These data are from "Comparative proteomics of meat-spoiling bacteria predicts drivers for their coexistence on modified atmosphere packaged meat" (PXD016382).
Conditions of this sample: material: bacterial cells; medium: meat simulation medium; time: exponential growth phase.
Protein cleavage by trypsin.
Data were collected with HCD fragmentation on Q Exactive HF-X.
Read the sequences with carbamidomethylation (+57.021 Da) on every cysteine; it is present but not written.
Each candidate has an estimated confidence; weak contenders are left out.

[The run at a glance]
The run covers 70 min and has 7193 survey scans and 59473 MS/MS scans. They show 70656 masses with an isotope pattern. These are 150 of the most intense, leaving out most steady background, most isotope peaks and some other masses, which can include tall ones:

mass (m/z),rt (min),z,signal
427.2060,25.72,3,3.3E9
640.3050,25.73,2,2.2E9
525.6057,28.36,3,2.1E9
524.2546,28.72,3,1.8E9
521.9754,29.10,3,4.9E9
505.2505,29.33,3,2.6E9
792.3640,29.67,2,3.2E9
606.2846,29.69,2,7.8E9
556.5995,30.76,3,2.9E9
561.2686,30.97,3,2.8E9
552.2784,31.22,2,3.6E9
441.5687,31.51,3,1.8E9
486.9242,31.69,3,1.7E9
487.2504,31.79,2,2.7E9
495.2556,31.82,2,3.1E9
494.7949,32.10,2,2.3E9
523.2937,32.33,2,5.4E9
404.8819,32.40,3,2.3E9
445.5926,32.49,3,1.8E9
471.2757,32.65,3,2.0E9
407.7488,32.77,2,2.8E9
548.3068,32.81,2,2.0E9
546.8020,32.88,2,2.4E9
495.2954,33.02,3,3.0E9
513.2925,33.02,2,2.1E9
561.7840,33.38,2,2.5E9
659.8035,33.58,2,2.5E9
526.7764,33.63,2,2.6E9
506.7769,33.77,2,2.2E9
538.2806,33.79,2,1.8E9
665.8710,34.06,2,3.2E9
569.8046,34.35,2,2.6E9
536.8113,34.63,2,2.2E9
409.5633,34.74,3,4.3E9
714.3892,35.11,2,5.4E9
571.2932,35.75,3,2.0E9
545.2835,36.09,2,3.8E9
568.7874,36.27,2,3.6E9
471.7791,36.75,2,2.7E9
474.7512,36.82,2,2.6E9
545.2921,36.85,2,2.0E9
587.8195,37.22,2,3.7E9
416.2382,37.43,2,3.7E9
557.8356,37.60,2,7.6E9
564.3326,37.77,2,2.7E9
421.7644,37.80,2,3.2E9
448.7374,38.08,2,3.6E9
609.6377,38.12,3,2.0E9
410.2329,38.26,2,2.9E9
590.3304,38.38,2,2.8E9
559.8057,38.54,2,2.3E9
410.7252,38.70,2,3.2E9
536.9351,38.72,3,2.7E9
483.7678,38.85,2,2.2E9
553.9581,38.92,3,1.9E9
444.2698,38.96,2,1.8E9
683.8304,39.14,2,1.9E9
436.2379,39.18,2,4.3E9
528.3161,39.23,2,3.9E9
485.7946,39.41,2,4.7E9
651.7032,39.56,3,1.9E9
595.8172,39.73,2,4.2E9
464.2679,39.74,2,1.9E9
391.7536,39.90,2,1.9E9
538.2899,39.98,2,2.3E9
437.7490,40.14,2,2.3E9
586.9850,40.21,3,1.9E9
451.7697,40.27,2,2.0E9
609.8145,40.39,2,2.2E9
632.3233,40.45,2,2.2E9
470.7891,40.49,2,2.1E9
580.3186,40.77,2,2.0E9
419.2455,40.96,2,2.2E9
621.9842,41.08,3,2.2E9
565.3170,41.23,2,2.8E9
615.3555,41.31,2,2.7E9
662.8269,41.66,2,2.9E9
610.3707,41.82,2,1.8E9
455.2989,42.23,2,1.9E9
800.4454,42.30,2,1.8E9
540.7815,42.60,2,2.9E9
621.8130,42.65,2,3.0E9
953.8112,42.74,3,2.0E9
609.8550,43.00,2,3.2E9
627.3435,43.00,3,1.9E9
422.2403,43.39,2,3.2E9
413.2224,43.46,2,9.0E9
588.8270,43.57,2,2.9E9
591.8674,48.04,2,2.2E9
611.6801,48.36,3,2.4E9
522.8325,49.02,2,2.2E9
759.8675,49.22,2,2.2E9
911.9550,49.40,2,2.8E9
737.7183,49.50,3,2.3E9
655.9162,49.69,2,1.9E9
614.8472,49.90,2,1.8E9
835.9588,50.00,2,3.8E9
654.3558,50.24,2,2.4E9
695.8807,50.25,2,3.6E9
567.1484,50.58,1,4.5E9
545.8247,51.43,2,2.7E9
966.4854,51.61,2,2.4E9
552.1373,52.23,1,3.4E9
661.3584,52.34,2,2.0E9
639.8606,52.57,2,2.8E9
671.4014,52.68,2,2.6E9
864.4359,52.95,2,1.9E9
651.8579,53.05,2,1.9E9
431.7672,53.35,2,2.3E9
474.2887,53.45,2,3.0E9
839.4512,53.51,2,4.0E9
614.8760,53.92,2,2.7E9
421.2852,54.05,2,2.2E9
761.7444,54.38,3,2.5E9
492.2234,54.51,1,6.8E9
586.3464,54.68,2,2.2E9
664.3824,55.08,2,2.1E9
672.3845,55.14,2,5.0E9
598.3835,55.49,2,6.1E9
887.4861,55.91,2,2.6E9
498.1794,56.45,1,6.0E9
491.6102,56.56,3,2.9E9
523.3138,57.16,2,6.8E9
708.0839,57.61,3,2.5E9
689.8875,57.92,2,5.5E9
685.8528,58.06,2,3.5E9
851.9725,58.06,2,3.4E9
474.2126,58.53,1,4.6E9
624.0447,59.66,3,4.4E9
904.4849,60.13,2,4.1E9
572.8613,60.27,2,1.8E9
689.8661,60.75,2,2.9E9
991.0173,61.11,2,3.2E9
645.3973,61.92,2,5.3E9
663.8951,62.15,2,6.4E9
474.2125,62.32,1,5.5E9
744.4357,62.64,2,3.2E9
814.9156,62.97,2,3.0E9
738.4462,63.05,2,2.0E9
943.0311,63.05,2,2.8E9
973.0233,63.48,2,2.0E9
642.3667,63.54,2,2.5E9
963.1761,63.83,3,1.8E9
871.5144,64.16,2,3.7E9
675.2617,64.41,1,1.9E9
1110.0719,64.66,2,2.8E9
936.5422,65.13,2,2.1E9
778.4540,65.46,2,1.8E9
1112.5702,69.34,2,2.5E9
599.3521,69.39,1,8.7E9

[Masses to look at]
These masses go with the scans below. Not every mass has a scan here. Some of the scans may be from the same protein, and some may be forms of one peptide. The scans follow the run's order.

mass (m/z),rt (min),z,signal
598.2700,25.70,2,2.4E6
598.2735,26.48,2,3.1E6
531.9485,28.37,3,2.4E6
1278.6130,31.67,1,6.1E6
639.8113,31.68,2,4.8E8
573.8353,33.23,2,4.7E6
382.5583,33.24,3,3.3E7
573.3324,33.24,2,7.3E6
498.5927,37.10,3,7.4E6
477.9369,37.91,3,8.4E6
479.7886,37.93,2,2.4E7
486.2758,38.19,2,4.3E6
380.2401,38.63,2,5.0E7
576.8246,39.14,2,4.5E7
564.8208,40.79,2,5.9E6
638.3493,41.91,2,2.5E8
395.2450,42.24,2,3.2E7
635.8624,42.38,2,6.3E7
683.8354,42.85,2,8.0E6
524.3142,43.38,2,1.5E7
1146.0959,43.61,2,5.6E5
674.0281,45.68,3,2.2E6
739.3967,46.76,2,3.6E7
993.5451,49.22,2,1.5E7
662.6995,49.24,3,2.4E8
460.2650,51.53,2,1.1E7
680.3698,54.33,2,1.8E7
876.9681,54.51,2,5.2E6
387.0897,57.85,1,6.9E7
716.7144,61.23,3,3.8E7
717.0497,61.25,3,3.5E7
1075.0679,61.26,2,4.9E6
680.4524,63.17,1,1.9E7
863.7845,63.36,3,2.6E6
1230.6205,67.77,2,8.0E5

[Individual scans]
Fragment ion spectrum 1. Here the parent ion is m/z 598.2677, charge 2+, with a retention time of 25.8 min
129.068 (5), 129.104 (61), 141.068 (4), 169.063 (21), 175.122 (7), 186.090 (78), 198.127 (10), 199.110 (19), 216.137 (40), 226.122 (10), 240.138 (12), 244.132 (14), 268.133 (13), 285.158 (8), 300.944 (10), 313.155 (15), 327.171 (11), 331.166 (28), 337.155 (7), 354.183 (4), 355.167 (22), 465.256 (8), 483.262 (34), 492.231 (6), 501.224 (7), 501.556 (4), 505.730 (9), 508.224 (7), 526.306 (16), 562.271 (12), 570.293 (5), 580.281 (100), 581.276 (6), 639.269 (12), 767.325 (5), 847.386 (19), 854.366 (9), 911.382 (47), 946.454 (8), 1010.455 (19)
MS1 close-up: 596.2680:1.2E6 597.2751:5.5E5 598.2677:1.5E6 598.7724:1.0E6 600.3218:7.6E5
Labelled peaks: 169.06 -> b2-NH3, 175.12 -> y1, 186.09 -> b2, 226.12 -> VGS-H2O internal, 244.13 -> VGS internal, 268.13 -> b3-NH3, 285.16 -> b3, 492.23 -> y4, 505.73 -> y9(2+), 639.27 -> y5, 767.33 -> y6, 847.39 -> y8-CH4SO, 854.37 -> y7, 911.38 -> y8, 946.45 -> y9-CH4SO, 1010.46 -> y9
Peptide call: GQVGSQM(ox)GMER (50%) / GQVGSQMGM(ox)ER (40%)

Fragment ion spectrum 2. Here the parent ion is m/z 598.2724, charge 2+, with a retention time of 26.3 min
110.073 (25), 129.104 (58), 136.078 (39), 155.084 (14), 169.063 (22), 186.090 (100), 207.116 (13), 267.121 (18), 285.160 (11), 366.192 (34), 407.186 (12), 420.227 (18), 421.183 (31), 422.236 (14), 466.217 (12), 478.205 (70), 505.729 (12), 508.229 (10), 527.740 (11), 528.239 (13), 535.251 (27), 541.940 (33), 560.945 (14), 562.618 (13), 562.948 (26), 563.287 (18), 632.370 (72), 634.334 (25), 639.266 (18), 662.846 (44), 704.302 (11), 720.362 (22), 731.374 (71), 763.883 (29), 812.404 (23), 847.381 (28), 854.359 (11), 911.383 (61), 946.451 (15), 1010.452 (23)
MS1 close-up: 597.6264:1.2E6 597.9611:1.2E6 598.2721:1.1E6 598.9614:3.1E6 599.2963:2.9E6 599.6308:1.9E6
Labelled peaks: 169.06 -> b2-NH3, 186.09 -> b2, 285.16 -> b3, 505.73 -> y9(2+), 508.23 -> y4, 639.27 -> y5, 847.38 -> y8-CH4SO, 854.36 -> y7, 911.38 -> y8, 946.45 -> y9-CH4SO, 1010.45 -> y9
Peptide call: GQVGSQMGM(ox)ER (80%) / GQVGSQM(ox)GMER (10%)

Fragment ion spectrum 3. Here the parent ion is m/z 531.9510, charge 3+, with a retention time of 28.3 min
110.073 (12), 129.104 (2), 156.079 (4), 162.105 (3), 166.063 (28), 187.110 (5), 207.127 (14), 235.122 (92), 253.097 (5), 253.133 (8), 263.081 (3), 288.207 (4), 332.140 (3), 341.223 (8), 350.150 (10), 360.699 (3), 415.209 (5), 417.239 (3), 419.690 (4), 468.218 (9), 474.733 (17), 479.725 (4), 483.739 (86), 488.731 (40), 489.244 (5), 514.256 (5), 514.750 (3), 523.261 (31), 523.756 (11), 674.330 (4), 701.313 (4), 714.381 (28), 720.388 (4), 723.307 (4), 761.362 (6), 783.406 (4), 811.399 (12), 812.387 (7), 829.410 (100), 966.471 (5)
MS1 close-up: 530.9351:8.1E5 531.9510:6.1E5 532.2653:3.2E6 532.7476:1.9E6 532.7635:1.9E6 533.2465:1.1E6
Labelled peaks: 110.07 -> imm(H), 360.70 -> b6(2+), 417.24 -> b7(2+), 674.33 -> y6, 720.39 -> b6, 761.36 -> y7
Peptide call: HRLPSELSGGEQQR (60%)

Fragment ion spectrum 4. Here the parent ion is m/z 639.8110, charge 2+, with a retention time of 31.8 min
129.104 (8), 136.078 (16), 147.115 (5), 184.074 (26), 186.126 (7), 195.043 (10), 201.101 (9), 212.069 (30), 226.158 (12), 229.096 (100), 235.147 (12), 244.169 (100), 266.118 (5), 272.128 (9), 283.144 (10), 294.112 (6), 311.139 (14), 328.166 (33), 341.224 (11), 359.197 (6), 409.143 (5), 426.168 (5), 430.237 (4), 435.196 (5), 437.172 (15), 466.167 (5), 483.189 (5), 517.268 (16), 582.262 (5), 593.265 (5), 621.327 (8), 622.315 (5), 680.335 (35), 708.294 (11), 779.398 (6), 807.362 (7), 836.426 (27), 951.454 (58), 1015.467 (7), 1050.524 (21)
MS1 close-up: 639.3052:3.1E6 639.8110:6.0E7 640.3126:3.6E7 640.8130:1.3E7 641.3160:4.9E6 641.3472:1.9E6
Labelled peaks: 129.10 -> y1-H2O, 136.08 -> imm(Y), 147.12 -> y1, 201.10 -> a2, 212.07 -> b2-NH3, 226.16 -> y2-H2O, 229.10 -> b2, 244.17 -> y2, 272.13 -> VDG internal, 311.14 -> b3-NH3, 328.17 -> b3, 359.20 -> y3, 426.17 -> b4-NH3, 430.24 -> y4, 435.20 -> DGVY internal, 437.17 -> YSAD internal, 483.19 -> b5-NH3, 517.27 -> y5, 582.26 -> b6-NH3, 680.34 -> y6, 779.40 -> y7, 836.43 -> y8, 951.45 -> y9, 1050.52 -> y10
Peptide call: NNVDGVYSADPK (99%)

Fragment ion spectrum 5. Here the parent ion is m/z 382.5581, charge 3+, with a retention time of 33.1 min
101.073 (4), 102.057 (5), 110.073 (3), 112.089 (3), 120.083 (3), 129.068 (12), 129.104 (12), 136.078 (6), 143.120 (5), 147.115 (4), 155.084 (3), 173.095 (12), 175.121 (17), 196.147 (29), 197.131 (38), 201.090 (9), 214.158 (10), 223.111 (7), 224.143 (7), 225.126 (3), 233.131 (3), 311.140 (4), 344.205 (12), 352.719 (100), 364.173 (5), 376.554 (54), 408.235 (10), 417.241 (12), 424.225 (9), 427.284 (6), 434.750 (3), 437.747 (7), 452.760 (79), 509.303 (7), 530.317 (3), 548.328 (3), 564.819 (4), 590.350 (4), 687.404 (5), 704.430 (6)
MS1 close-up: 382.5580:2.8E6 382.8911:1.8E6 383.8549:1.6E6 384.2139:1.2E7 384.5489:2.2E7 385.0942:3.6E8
Labelled peaks: 101.07 -> a1, 102.06 -> imm(E), 112.09 -> imm(R-NH3), 136.08 -> imm(Y), 173.10 -> AE-CO internal, 175.12 -> y1, 201.09 -> AE internal, 214.16 -> a2, 224.14 -> b2-H2O, 225.13 -> b2-NH3, 344.21 -> y5-NH3(2+), 352.72 -> y5(2+), 376.55 -> precursor-H2O(3+), 408.24 -> y6-H2O(2+), 417.24 -> y6(2+), 424.23 -> b4-H2O, 427.28 -> y3-NH3, 452.76 -> y7(2+), 509.30 -> y8(2+), 530.32 -> PYIR internal, 590.35 -> y4-NH3, 687.40 -> y5-NH3, 704.43 -> y5
Peptide call: QIAEPYIRR (99%)

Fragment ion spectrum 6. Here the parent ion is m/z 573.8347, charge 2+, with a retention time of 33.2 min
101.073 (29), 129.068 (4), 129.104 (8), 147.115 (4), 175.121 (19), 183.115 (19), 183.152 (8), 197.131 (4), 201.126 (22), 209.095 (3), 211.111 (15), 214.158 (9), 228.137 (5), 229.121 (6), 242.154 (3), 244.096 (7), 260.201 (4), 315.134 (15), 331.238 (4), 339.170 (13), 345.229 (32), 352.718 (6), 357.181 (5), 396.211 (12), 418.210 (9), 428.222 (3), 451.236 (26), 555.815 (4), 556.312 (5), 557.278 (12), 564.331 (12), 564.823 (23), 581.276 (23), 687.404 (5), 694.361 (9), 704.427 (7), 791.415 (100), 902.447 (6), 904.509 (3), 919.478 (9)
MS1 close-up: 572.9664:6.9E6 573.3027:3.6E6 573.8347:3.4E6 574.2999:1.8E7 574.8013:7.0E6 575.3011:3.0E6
Labelled peaks: 101.07 -> a1, 175.12 -> y1, 214.16 -> a2, 242.15 -> b2, 352.72 -> y5(2+), 564.33 -> precursor-H2O(2+), 564.82 -> precursor-NH3(2+), 687.40 -> y5-NH3, 704.43 -> y5, 904.51 -> y7
Peptide call: QIAEPYIRR at M+1 (30%)

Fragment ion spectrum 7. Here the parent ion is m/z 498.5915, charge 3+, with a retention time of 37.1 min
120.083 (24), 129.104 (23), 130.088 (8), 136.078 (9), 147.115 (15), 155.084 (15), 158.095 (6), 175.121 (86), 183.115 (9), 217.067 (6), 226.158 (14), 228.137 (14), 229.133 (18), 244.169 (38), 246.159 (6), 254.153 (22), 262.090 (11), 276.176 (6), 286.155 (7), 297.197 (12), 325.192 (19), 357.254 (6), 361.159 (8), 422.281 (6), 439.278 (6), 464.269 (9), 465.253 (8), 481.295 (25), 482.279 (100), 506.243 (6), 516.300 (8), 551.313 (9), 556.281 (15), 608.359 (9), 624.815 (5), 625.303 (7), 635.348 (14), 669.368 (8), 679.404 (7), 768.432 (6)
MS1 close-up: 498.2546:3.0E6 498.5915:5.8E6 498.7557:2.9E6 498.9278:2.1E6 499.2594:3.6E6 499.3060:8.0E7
Labelled peaks: 120.08 -> imm(F), 129.10 -> y1-H2O, 130.09 -> y1-NH3, 147.12 -> y1, 228.14 -> b2, 422.28 -> y3, 608.36 -> y4, 624.82 -> y10-H2O(2+), 625.30 -> y10-NH3(2+), 679.40 -> y5
Peptide call: LNQENSEAWFKK (90%)

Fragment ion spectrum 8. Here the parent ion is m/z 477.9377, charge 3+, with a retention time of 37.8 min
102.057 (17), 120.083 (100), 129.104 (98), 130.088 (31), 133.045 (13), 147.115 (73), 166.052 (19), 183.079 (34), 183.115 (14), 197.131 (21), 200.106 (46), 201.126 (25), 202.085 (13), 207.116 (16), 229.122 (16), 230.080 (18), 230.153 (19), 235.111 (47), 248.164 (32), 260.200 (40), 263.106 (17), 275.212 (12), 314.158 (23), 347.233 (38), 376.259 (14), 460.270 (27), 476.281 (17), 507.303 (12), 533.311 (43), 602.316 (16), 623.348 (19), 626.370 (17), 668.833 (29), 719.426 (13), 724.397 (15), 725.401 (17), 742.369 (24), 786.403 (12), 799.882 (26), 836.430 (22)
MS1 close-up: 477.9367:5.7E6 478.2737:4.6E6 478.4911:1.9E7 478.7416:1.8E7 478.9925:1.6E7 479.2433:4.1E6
Labelled peaks: 476.28 -> y4, 533.31 -> y5, 626.37 -> b6, 786.40 -> b7
Peptide call: RVALGECIGTTVR (90%)

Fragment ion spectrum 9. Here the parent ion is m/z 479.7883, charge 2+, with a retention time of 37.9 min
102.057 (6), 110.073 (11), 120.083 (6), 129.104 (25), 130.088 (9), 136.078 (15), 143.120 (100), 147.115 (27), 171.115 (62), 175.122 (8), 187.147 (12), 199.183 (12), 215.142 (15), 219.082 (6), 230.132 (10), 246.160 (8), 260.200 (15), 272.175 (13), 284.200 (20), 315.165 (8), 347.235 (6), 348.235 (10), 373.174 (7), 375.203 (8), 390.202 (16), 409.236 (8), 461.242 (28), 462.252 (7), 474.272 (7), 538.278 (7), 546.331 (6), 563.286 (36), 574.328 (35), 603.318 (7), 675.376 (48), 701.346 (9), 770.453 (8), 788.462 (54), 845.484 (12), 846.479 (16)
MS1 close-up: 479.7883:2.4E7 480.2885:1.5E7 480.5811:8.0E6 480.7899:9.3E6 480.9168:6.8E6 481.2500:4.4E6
Labelled peaks: 102.06 -> imm(E), 129.10 -> y1-H2O, 130.09 -> y1-NH3, 143.12 -> a2, 147.12 -> y1, 171.12 -> b2, 187.15 -> LT-CO internal, 215.14 -> LT internal, 284.20 -> b3, 373.17 -> y3-NH3, 390.20 -> y3, 461.24 -> y4, 574.33 -> y5, 675.38 -> y6, 770.45 -> y7-H2O, 788.46 -> y7
Peptide call: AVLTLANEK (99%)

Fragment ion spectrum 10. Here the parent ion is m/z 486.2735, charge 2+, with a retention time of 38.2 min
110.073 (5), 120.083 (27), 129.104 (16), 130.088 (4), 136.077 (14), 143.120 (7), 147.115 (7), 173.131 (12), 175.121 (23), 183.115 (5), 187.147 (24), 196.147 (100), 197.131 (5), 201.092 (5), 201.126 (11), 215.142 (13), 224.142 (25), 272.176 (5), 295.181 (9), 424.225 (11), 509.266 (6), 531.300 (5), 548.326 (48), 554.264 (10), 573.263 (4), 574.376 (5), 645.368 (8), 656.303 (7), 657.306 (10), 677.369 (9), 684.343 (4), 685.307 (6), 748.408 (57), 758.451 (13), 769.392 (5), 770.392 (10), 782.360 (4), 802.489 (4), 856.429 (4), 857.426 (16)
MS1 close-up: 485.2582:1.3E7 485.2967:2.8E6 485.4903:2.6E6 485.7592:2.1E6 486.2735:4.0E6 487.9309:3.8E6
Labelled peaks: none
Peptide call: unidentified

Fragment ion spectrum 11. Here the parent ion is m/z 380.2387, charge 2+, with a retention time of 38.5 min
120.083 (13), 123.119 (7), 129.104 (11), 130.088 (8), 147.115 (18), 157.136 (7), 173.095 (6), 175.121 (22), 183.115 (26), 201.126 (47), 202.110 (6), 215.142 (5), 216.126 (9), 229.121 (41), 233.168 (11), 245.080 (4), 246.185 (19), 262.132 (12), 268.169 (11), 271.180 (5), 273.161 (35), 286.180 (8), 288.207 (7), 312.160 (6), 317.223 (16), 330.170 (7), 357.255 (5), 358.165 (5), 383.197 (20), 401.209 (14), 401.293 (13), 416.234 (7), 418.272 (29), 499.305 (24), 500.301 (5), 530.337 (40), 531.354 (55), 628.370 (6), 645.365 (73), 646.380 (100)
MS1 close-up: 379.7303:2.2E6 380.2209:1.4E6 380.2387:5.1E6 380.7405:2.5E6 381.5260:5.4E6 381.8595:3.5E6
Labelled peaks: 129.10 -> y1-H2O, 130.09 -> y1-NH3, 147.12 -> y1, 173.10 -> TA internal, 201.13 -> a2, 215.14 -> IT internal, 229.12 -> b2, 246.19 -> y2, 268.17 -> ITA-H2O internal, 286.18 -> ITA internal, 312.16 -> DIT-H2O internal, 317.22 -> y3, 330.17 -> DIT internal, 401.21 -> DITA internal, 418.27 -> y4, 531.35 -> y5, 628.37 -> y6-H2O, 646.38 -> y6
Peptide call: LDITAVK (98%)

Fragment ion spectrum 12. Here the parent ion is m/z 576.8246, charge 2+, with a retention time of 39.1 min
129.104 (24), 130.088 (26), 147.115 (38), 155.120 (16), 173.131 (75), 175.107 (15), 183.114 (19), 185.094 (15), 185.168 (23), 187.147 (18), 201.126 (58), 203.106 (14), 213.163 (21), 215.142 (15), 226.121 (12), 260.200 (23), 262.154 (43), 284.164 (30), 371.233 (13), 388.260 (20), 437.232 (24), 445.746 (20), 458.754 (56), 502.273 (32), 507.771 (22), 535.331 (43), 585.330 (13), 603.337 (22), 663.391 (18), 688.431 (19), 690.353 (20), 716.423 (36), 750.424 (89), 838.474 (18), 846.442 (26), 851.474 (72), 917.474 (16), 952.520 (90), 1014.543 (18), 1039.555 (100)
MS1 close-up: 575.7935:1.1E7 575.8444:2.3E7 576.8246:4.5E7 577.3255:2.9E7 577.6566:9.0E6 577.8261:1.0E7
Labelled peaks: 129.10 -> y1-H2O, 130.09 -> y1-NH3, 147.12 -> y1, 173.13 -> a2, 183.11 -> b2-H2O, 185.09 -> TT-H2O internal, 201.13 -> b2, 203.11 -> TT internal, 260.20 -> y2, 284.16 -> b3-H2O, 371.23 -> y3-NH3, 388.26 -> y3, 535.33 -> y4, 663.39 -> y5, 750.42 -> y6, 851.47 -> y7, 952.52 -> y8, 1039.56 -> y9
Peptide call: ISTTSQFQIK (99%)
Likely co-fragmented peptide: RTMITLPAGVEEEKR, 3+, precursor 577.32. Ions: 603.34 -> b5, 690.35 -> y5, 716.42 -> b6, 846.44 -> y7

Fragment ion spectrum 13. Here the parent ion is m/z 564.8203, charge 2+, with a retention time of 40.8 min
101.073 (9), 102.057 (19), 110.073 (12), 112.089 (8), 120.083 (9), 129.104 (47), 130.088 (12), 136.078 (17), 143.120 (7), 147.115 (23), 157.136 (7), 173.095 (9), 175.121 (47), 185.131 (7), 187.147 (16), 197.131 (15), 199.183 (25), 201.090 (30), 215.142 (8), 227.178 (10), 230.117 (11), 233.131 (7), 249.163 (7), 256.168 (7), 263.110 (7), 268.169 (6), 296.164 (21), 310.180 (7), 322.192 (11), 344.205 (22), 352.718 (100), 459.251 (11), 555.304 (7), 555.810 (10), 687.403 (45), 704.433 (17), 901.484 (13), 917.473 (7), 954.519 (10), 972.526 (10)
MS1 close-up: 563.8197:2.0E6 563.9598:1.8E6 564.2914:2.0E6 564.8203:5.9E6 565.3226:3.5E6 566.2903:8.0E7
Against scan 5, the neutral mass is about 17.03 Da lighter. Shared peaks include that scan's y1, y5 and y5(2+).
Labelled peaks: 101.07 -> imm(Q), 102.06 -> imm(E), 112.09 -> imm(R-NH3), 136.08 -> imm(Y), 157.14 -> IA-CO internal, 173.10 -> AE-CO internal, 175.12 -> y1, 185.13 -> IA internal, 197.13 -> a2, 201.09 -> AE internal, 268.17 -> a3, 296.16 -> b3, 344.21 -> y5-NH3(2+), 352.72 -> y5(2+), 555.81 -> precursor-H2O(2+), 687.40 -> y5-NH3, 704.43 -> y5, 954.52 -> b8
Peptide call: (pyro)-QIAEPYIRR (90%)

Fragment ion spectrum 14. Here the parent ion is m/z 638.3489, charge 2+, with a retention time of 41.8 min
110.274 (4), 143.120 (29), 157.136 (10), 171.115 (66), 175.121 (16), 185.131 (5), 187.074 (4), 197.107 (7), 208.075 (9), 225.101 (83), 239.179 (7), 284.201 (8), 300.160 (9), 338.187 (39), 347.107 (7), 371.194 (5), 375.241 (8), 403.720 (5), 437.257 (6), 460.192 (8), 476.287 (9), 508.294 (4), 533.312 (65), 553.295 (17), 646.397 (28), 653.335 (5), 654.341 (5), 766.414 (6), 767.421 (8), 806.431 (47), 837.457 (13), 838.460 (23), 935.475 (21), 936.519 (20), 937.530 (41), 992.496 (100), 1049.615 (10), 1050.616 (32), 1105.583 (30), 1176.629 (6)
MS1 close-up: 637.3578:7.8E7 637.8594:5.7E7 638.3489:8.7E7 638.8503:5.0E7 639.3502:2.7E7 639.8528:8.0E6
Labelled peaks: 143.12 -> a2, 157.14 -> AL-CO internal, 171.12 -> b2, 175.12 -> y1, 185.13 -> AL internal, 187.07 -> GE internal, 284.20 -> b3, 300.16 -> LGE internal, 347.11 -> GEC internal, 375.24 -> y3, 403.72 -> y7(2+), 460.19 -> LGEC internal, 476.29 -> y4, 533.31 -> y5, 553.30 -> y10(2+), 646.40 -> y6, 806.43 -> y7, 935.48 -> y8, 992.50 -> y9, 1105.58 -> y10, 1176.63 -> y11
Peptide call: VALGECIGTTVR (99%)
Likely co-fragmented peptide: SHIVAITFTER, 2+, precursor 637.36. Ions: 225.10 -> b2, 338.19 -> b3, 437.26 -> b4, 508.29 -> b5, 653.34 -> y5, 837.46 -> y7, 1049.62 -> y9

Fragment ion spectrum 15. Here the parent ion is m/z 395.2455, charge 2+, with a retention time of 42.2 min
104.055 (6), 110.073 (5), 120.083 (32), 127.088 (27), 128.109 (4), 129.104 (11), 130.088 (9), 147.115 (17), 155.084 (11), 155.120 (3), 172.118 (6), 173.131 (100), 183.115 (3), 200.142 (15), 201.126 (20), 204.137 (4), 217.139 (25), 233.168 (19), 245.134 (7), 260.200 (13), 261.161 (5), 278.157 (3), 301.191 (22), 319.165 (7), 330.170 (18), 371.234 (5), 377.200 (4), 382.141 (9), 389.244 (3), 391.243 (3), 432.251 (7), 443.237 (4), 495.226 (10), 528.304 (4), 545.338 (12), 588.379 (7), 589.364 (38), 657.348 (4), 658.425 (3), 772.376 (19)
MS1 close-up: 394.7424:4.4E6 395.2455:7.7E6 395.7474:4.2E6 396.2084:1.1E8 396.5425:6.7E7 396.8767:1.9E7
Labelled peaks: 129.10 -> y1-H2O, 130.09 -> y1-NH3, 147.12 -> y1, 173.13 -> a2, 183.12 -> b2-H2O, 201.13 -> b2, 260.20 -> y2, 330.17 -> SLE internal, 371.23 -> y3-H2O, 389.24 -> y3, 589.36 -> y5
Peptide call: SISLEIK (95%)
Likely co-fragmented peptide: GPFIDEHLMK, 3+, precursor 396.21. Ions: 155.08 -> b2, 278.16 -> y2, 391.24 -> y3, 528.30 -> y4, 657.35 -> y5, 772.38 -> y6

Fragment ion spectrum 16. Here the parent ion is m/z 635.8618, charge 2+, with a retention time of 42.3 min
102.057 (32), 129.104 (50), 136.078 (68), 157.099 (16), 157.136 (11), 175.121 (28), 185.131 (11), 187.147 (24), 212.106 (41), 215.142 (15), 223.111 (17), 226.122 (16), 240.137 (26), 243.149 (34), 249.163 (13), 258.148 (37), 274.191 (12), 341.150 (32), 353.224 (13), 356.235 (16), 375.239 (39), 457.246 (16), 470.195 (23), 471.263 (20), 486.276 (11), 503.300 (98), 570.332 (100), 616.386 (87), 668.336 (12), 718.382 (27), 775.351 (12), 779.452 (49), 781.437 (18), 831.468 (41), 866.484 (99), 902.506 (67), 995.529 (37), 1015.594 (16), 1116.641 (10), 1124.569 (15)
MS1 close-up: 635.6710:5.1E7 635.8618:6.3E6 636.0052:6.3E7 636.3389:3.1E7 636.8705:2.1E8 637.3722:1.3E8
Labelled peaks: 157.14 -> a2, 185.13 -> b2, 486.28 -> y8(2+)
Peptide call: IADNIQIIENK (60%)

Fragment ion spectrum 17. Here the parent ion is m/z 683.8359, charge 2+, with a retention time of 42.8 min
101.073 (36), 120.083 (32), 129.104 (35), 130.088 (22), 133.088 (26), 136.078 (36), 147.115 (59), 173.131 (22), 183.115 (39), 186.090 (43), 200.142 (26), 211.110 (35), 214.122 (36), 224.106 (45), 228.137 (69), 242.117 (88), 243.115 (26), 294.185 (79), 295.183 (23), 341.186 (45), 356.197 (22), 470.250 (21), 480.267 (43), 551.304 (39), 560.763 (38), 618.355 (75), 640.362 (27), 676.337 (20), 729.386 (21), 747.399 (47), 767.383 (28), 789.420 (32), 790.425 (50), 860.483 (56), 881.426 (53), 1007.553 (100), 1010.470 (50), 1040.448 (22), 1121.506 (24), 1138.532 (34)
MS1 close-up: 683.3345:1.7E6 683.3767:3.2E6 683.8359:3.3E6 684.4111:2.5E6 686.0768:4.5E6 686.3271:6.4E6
Labelled peaks: 101.07 -> imm(Q), 120.08 -> imm(F), 129.10 -> y1-H2O, 130.09 -> y1-NH3, 147.12 -> y1, 200.14 -> a2, 211.11 -> b2-NH3, 228.14 -> b2, 294.19 -> y2, 356.20 -> b3, 480.27 -> y3, 551.30 -> y4, 560.76 -> y9-H2O(2+), 767.38 -> y6, 881.43 -> y7, 1010.47 -> y8, 1121.51 -> y9-NH3, 1138.53 -> y9
Peptide call: LNQENSEAWFK at M+1 (99%)

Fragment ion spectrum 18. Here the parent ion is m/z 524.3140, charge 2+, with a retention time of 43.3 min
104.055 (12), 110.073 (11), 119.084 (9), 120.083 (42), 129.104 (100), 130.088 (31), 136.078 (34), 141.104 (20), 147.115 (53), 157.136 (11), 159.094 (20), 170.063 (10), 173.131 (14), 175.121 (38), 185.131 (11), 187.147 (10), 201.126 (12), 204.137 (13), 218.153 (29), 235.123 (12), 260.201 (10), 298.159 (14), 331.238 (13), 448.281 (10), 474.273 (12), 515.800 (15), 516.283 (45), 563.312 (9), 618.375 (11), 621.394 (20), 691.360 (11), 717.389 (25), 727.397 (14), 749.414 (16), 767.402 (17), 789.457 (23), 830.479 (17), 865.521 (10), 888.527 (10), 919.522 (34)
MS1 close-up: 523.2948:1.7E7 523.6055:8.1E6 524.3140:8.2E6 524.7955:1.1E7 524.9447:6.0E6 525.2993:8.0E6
Labelled peaks: 104.06 -> imm(M), 129.10 -> y1-H2O, 130.09 -> y1-NH3, 147.12 -> y1, 201.13 -> y2-NH3, 218.15 -> y2, 331.24 -> y3, 515.80 -> precursor-NH3(2+), 618.38 -> y6, 717.39 -> b7, 749.41 -> y7, 830.48 -> b8, 919.52 -> y9
Peptide call: KGLMGMVLAK (99%)

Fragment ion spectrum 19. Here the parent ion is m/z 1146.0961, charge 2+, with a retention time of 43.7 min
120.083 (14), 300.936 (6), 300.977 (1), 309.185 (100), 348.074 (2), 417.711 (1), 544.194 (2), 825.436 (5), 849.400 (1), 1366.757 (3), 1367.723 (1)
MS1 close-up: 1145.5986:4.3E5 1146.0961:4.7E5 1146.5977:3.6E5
Labelled peaks: none
Peptide call: unidentified

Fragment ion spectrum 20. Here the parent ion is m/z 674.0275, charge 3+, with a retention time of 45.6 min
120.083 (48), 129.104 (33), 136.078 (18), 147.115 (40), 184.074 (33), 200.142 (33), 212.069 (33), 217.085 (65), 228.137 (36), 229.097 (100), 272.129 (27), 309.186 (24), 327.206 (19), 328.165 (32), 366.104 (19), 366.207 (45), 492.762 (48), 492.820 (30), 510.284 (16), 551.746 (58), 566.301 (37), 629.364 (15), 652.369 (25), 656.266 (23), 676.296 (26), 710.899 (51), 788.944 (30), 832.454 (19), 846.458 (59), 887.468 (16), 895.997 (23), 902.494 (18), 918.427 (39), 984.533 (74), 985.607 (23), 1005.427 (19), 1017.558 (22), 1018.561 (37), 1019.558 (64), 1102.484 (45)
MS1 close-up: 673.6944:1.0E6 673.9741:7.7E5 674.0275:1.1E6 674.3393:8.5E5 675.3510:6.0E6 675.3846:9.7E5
Labelled peaks: 129.10 -> y1-H2O, 136.08 -> imm(Y), 147.12 -> y1, 212.07 -> b2-NH3, 229.10 -> b2, 272.13 -> VDG internal, 328.17 -> b3, 492.82 -> y9(2+), 629.36 -> y12(2+), 710.90 -> y13(2+), 788.94 -> y15(2+), 846.46 -> y16(2+), 896.00 -> y17(2+)
Peptide call: NNVDGVYSADPKLDITAVK at M+1 (90%)

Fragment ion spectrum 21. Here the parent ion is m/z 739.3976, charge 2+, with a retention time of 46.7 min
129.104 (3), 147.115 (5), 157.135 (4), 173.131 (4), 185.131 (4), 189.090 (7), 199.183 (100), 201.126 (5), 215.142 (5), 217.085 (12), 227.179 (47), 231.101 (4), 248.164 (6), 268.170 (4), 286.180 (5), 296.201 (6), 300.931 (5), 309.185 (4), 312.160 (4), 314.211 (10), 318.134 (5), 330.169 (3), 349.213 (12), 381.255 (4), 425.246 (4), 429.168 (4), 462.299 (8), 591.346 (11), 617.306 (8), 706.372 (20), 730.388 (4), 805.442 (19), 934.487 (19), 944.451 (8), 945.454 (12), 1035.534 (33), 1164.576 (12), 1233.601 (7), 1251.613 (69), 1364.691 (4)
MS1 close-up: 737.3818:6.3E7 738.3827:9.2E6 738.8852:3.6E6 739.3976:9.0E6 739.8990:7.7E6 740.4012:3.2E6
Labelled peaks: 129.10 -> y1-H2O, 147.12 -> y1, 173.13 -> LS-CO internal, 189.09 -> SE-CO internal, 199.18 -> a2, 201.13 -> LS internal, 215.14 -> LT internal, 217.09 -> SE internal, 227.18 -> b2, 231.10 -> ET internal, 248.16 -> y2, 296.20 -> b3-H2O, 312.16 -> LSE-H2O internal, 314.21 -> b3, 318.13 -> SET internal, 330.17 -> LSE internal, 349.21 -> y3, 425.25 -> b4-H2O, 462.30 -> y4, 591.35 -> y5, 617.31 -> y11-H2O(2+), 706.37 -> y6, 730.39 -> precursor-H2O(2+), 805.44 -> y7, 934.49 -> y8, 1035.53 -> y9, 1164.58 -> y10, 1233.60 -> y11-H2O, 1251.61 -> y11, 1364.69 -> y12
Peptide call: LLSETEVDELTTK (99%)

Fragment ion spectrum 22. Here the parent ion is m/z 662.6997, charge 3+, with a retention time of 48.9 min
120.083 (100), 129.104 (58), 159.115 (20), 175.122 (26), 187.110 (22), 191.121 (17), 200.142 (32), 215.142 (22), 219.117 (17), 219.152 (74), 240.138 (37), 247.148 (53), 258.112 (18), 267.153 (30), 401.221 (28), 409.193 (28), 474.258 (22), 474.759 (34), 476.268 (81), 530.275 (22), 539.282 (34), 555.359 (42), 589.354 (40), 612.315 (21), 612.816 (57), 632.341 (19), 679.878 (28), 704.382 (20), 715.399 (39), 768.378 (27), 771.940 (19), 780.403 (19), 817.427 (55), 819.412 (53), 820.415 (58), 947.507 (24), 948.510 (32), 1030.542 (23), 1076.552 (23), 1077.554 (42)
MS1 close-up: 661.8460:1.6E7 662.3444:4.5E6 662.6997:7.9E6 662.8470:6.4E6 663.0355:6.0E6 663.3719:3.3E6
Labelled peaks: 120.08 -> imm(F), 129.10 -> y1-H2O, 159.12 -> a2, 187.11 -> b2, 258.11 -> GEA internal, 555.36 -> y5, 679.88 -> y13(2+), 715.40 -> y14(2+), 771.94 -> y15(2+)
Peptide call: VSGEALAGEDGFGIKPPTIK (90%)
Likely co-fragmented peptide: FFNVGQLSEQR, 2+, precursor 662.84. Ions: 175.12 -> y1, 409.19 -> b3, 632.34 -> y5, 817.43 -> y7, 1030.54 -> y9

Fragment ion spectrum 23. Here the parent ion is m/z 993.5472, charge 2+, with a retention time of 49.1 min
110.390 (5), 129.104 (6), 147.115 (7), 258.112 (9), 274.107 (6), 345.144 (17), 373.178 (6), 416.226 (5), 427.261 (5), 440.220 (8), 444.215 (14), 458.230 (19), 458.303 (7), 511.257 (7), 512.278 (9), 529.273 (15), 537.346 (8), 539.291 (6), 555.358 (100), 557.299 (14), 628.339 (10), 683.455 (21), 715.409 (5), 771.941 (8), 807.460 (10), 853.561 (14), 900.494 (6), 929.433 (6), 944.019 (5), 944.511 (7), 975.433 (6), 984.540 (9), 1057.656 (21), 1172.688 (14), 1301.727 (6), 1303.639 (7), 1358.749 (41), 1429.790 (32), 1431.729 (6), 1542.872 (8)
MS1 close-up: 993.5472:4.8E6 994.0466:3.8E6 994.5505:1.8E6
Labelled peaks: 129.10 -> y1-H2O, 147.12 -> y1, 258.11 -> GEA internal, 274.11 -> SGE internal, 345.14 -> SGEA internal, 373.18 -> b4, 444.22 -> b5, 458.30 -> y4, 537.35 -> y5-H2O, 539.29 -> b6-H2O, 555.36 -> y5, 557.30 -> b6, 628.34 -> b7, 683.46 -> y6, 771.94 -> y15(2+), 807.46 -> y16(2+), 853.56 -> y8, 900.49 -> y18(2+), 929.43 -> b10, 984.54 -> precursor-H2O(2+), 1057.66 -> y10, 1172.69 -> y11, 1301.73 -> y12, 1303.64 -> b14, 1358.75 -> y13, 1429.79 -> y14, 1431.73 -> b15, 1542.87 -> y15
Peptide call: VSGEALAGEDGFGIKPPTIK (99%)

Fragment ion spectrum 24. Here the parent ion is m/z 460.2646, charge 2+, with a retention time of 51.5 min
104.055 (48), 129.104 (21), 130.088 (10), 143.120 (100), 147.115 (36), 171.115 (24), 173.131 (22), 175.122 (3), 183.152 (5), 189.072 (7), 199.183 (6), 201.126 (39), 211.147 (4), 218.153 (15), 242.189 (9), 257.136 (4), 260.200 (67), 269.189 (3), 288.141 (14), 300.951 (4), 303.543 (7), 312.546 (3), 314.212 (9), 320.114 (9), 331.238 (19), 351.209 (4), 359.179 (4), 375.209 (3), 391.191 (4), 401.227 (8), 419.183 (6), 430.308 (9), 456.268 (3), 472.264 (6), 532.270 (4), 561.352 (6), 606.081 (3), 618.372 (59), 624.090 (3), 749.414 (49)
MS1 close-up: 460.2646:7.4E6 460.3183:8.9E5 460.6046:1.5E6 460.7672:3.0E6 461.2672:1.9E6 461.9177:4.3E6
Against scan 18, the neutral mass is about 128.10 Da lighter. Shared peaks include that scan's y1, y2, y3, y6 and y7.
Labelled peaks: 104.06 -> imm(M), 129.10 -> y1-H2O, 130.09 -> y1-NH3, 143.12 -> a2, 147.12 -> y1, 171.12 -> b2, 189.07 -> MG internal, 201.13 -> y2-NH3, 218.15 -> y2, 288.14 -> GMV internal, 314.21 -> y3-NH3, 320.11 -> MGM internal, 331.24 -> y3, 359.18 -> b4, 375.21 -> y7(2+), 401.23 -> GMVL internal, 419.18 -> MGMV internal, 430.31 -> y4, 561.35 -> y5, 618.37 -> y6, 749.41 -> y7
Peptide call: GLMGMVLAK (99%)

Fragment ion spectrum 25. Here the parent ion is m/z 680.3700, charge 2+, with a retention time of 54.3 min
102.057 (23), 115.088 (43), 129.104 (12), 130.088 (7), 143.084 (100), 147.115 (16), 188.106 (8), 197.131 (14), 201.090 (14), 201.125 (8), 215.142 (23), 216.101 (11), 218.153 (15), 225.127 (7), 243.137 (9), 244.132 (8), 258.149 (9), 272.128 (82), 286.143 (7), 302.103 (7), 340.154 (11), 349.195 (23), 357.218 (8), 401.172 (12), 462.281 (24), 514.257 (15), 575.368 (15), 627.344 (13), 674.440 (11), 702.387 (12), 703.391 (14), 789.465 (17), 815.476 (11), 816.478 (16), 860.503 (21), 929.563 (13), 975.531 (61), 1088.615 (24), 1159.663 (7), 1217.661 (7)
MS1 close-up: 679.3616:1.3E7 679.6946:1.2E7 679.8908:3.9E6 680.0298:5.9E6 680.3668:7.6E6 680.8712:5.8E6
Labelled peaks: 102.06 -> imm(E), 115.09 -> a2, 129.10 -> y1-H2O, 130.09 -> y1-NH3, 143.08 -> b2, 147.12 -> y1, 201.09 -> AE internal, 201.13 -> y2-NH3, 215.14 -> EI-CO internal, 218.15 -> y2, 225.13 -> EI-H2O internal, 243.14 -> EI internal, 244.13 -> a3, 272.13 -> b3, 286.14 -> ADV internal, 302.10 -> DAD internal, 349.20 -> y3, 401.17 -> DADV internal, 462.28 -> y4, 575.37 -> y5, 674.44 -> y6, 789.47 -> y7, 860.50 -> y8, 975.53 -> y9, 1088.62 -> y10, 1217.66 -> y11
Peptide call: AAEIDADVILMAK (99%)

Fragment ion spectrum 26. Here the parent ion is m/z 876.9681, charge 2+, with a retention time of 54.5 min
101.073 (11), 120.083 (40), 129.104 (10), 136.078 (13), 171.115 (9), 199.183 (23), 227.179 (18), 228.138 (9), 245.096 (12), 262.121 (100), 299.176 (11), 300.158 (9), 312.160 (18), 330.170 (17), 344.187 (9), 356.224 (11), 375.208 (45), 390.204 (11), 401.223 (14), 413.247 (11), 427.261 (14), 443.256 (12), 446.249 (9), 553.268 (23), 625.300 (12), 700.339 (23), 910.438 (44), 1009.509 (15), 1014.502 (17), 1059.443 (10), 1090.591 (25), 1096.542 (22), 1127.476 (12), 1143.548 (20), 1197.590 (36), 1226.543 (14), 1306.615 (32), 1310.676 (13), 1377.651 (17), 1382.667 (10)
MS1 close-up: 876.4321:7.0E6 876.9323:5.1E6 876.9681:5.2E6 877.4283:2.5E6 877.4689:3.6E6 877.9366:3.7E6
Labelled peaks: 136.08 -> imm(Y), 300.16 -> LDA internal, 312.16 -> b3-H2O, 330.17 -> b3, 344.19 -> TEL internal, 356.22 -> ELL internal, 443.26 -> b4, 625.30 -> y5, 910.44 -> y8, 1009.51 -> y9, 1096.54 -> y10, 1197.59 -> y11, 1310.68 -> y12
Peptide call: VTELLTSVGLDAESYR (90%)
Likely co-fragmented peptide: FNLAYETNVFYQDK, 2+, precursor 876.43. Ions: 262.12 -> b2, 375.21 -> b3, 390.20 -> y3, 446.25 -> b4, 553.27 -> y4, 700.34 -> y5, 1014.50 -> y8, 1143.55 -> y9, 1306.62 -> y10, 1377.65 -> y11

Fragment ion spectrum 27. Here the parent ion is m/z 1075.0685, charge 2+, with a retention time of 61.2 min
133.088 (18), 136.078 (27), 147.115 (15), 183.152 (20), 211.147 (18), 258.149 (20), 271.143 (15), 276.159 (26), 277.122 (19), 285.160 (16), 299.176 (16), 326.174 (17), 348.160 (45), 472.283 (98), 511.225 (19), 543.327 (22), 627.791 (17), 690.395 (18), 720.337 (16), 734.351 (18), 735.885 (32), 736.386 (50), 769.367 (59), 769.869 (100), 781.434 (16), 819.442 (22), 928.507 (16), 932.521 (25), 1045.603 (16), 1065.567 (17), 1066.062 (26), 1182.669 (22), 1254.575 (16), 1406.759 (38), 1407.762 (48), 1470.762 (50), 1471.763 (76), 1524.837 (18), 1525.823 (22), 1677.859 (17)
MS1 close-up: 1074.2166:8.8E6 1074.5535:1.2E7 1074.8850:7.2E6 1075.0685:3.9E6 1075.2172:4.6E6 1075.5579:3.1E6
Labelled peaks: 136.08 -> imm(Y), 147.12 -> y1, 258.15 -> y2-H2O, 276.16 -> y2, 277.12 -> b2, 326.17 -> PVE internal, 348.16 -> b3, 472.28 -> y4, 511.23 -> b4, 690.40 -> y6, 819.44 -> y7, 932.52 -> y8, 1045.60 -> y9, 1065.57 -> precursor-H2O(2+), 1066.06 -> precursor-NH3(2+), 1182.67 -> y10, 1524.84 -> y13
Peptide call: EFAYINDLHILEFAPVEK at M+1 (95%) / EFAYIN(deam)DLHILEFAPVEK (5%)

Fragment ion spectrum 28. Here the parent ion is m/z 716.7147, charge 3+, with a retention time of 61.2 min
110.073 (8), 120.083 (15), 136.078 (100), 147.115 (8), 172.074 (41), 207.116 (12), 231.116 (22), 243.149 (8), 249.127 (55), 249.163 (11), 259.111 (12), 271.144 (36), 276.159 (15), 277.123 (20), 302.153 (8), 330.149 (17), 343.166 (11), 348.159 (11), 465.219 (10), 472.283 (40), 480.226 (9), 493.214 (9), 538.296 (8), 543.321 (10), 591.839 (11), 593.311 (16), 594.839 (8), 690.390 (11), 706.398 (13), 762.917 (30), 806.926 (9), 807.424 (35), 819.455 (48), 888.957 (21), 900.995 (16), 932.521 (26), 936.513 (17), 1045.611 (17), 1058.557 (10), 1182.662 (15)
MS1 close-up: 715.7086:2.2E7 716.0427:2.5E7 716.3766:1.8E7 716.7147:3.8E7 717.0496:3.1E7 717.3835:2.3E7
Labelled peaks: 110.07 -> imm(H), 120.08 -> imm(F), 136.08 -> imm(Y), 147.12 -> y1, 249.13 -> a2, 259.11 -> b2-H2O, 276.16 -> y2, 277.12 -> b2, 330.15 -> b3-H2O, 343.17 -> IND internal, 348.16 -> b3, 472.28 -> y4, 480.23 -> NDLH internal, 493.21 -> b4-H2O, 543.32 -> y5, 591.84 -> y10(2+), 690.39 -> y6, 762.92 -> y13(2+), 819.46 -> y14(2+), 901.00 -> y15(2+), 932.52 -> y8, 936.51 -> y16(2+), 1045.61 -> y9, 1182.66 -> y10
Peptide call: EFAYINDLHILEFAPVEK (99%)

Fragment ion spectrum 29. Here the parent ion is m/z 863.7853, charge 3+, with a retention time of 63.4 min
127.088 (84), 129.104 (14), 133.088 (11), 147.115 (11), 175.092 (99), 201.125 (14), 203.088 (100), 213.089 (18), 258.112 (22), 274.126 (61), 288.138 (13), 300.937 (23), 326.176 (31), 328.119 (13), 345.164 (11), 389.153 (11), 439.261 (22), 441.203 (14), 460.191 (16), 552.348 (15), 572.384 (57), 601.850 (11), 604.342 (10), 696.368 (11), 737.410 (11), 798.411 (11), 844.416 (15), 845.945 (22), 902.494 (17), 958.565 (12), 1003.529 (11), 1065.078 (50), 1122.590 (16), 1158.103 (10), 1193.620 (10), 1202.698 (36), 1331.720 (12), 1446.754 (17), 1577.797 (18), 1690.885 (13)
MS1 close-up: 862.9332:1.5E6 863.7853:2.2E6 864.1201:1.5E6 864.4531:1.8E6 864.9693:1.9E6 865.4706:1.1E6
Labelled peaks: 129.10 -> y1-H2O, 147.12 -> y1, 175.09 -> a2, 201.13 -> IS internal, 203.09 -> b2, 213.09 -> DP internal, 258.11 -> AAD internal, 274.13 -> b3, 326.18 -> PDI internal, 328.12 -> DPD internal, 345.16 -> b4, 389.15 -> MAAD internal, 439.26 -> PDII internal, 441.20 -> DPDI internal, 460.19 -> b5, 552.35 -> PDIIL internal, 572.38 -> y5, 601.85 -> y11(2+), 845.95 -> y15(2+), 902.49 -> y16(2+), 958.57 -> y9, 1065.08 -> y19(2+), 1122.59 -> y20(2+), 1158.10 -> y21(2+), 1193.62 -> y22(2+), 1202.70 -> y11, 1331.72 -> y12, 1446.75 -> y13, 1577.80 -> y14, 1690.89 -> y15
Peptide call: AMAADPDIILMDEPFSALDPISKK at M+1 (99%)

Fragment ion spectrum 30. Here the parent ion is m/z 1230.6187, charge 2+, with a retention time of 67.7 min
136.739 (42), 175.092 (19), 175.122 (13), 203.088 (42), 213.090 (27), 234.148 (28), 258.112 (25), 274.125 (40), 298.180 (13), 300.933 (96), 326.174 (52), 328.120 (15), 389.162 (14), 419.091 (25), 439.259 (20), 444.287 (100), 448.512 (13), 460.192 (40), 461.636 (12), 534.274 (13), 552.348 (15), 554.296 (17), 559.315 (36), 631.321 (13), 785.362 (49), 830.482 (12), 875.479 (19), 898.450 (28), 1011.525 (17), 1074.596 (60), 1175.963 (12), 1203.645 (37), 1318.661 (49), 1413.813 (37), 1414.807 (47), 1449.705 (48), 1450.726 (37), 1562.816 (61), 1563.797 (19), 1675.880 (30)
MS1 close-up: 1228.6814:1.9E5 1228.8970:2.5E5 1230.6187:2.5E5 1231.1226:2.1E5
Labelled peaks: 175.09 -> a2, 203.09 -> b2, 213.09 -> DP internal, 234.15 -> y2, 258.11 -> AAD internal, 274.13 -> b3, 298.18 -> PIS internal, 326.17 -> PDI internal, 328.12 -> DPD internal, 439.26 -> PDII internal, 444.29 -> y4, 460.19 -> b5, 552.35 -> PDIIL internal, 559.32 -> y5, 631.32 -> PFSALD internal, 785.36 -> b8, 830.48 -> y8, 898.45 -> b9, 1011.53 -> b10, 1074.60 -> y10, 1203.65 -> y11, 1318.66 -> y12, 1449.71 -> y13, 1562.82 -> y14, 1675.88 -> y15
Peptide call: AMAADPDIILMDEPFSALDPISK (99%)

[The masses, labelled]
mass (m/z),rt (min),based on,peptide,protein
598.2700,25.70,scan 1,GQVGSQM(ox)GMER (site uncertain),pyrH
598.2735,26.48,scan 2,GQVGSQMGM(ox)ER (site uncertain),pyrH
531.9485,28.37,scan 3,HRLPSELSGGEQQR (uncertain),"ABC-type quaternary amine transporter (A0A7Z8CZT2), if the peptide is right"
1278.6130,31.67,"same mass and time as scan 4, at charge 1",NNVDGVYSADPK,pyrH
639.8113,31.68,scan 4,NNVDGVYSADPK,pyrH
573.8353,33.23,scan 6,QIAEPYIRR at M+1 (only a guess),"pyrH, if the peptide is right"
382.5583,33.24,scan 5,QIAEPYIRR,pyrH
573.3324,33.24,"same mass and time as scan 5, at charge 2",QIAEPYIRR,pyrH
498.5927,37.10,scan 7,LNQENSEAWFKK,Tetratricopeptide repeat protein (A0A7Z8CXN6)
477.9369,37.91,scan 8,RVALGECIGTTVR,pyrH
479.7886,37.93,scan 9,AVLTLANEK,Tetratricopeptide repeat protein (A0A7Z8CXN6)
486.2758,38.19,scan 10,no label,-
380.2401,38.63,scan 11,LDITAVK,pyrH
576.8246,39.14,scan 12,ISTTSQFQIK,minC
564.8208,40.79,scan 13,(pyro)-QIAEPYIRR,pyrH
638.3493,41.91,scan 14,VALGECIGTTVR,pyrH
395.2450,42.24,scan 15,SISLEIK,minC
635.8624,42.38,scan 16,IADNIQIIENK (uncertain),"minC, if the peptide is right"
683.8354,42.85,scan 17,LNQENSEAWFK at M+1,Tetratricopeptide repeat protein (A0A7Z8CXN6)
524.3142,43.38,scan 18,KGLMGMVLAK,Tetratricopeptide repeat protein (A0A7Z8CXN6)
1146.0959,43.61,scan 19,no label,-
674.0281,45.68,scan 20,NNVDGVYSADPKLDITAVK at M+1,pyrH
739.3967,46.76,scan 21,LLSETEVDELTTK,minC
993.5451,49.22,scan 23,VSGEALAGEDGFGIKPPTIK,pyrH
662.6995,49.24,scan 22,VSGEALAGEDGFGIKPPTIK,pyrH
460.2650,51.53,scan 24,GLMGMVLAK,Tetratricopeptide repeat protein (A0A7Z8CXN6)
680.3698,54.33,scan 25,AAEIDADVILMAK,pyrH
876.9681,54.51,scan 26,VTELLTSVGLDAESYR,ABC-type quaternary amine transporter (A0A7Z8CZT2)
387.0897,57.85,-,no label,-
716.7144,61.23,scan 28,EFAYINDLHILEFAPVEK,minC
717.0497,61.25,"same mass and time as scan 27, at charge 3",EFAYINDLHILEFAPVEK at M+1,minC
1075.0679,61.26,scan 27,EFAYINDLHILEFAPVEK at M+1,minC
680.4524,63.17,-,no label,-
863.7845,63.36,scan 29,AMAADPDIILMDEPFSALDPISKK at M+1,ABC-type quaternary amine transporter (A0A7Z8CZT2)
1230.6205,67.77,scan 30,AMAADPDIILMDEPFSALDPISK,ABC-type quaternary amine transporter (A0A7Z8CZT2)

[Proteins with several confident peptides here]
- Scans 1, 2, 4, 5, 8, 11, 13, 14, 20, 22, 23 and 25: 9 peptides of Uridylate kinase (pyrH, A0A2R7ZZS6). These scans cover residues 13-32, 60-70, 109-117, 150-181 and 226-238 of its 240 residues. Scan 6 may belong here too.
- Scans 7, 9, 17, 18 and 24: 5 peptides of Tetratricopeptide repeat protein (CKN69_11425, A0A7Z8CXN6). These scans cover residues 55-63 and 166-186 of its 226 residues.
- Scans 12, 15, 21, 27 and 28: 4 peptides of Probable septum site-determining protein MinC (minC, A0A2R8A1P7). These scans cover residues 51-57, 62-84 and 197-214 of its 230 residues. Scan 16 may belong here too.
- Scans 26, 29 and 30: 3 peptides of ABC-type quaternary amine transporter (CKN69_05370, A0A7Z8CZT2). These scans cover residues 115-130 and 150-173 of its 324 residues. Scan 3 may belong here too.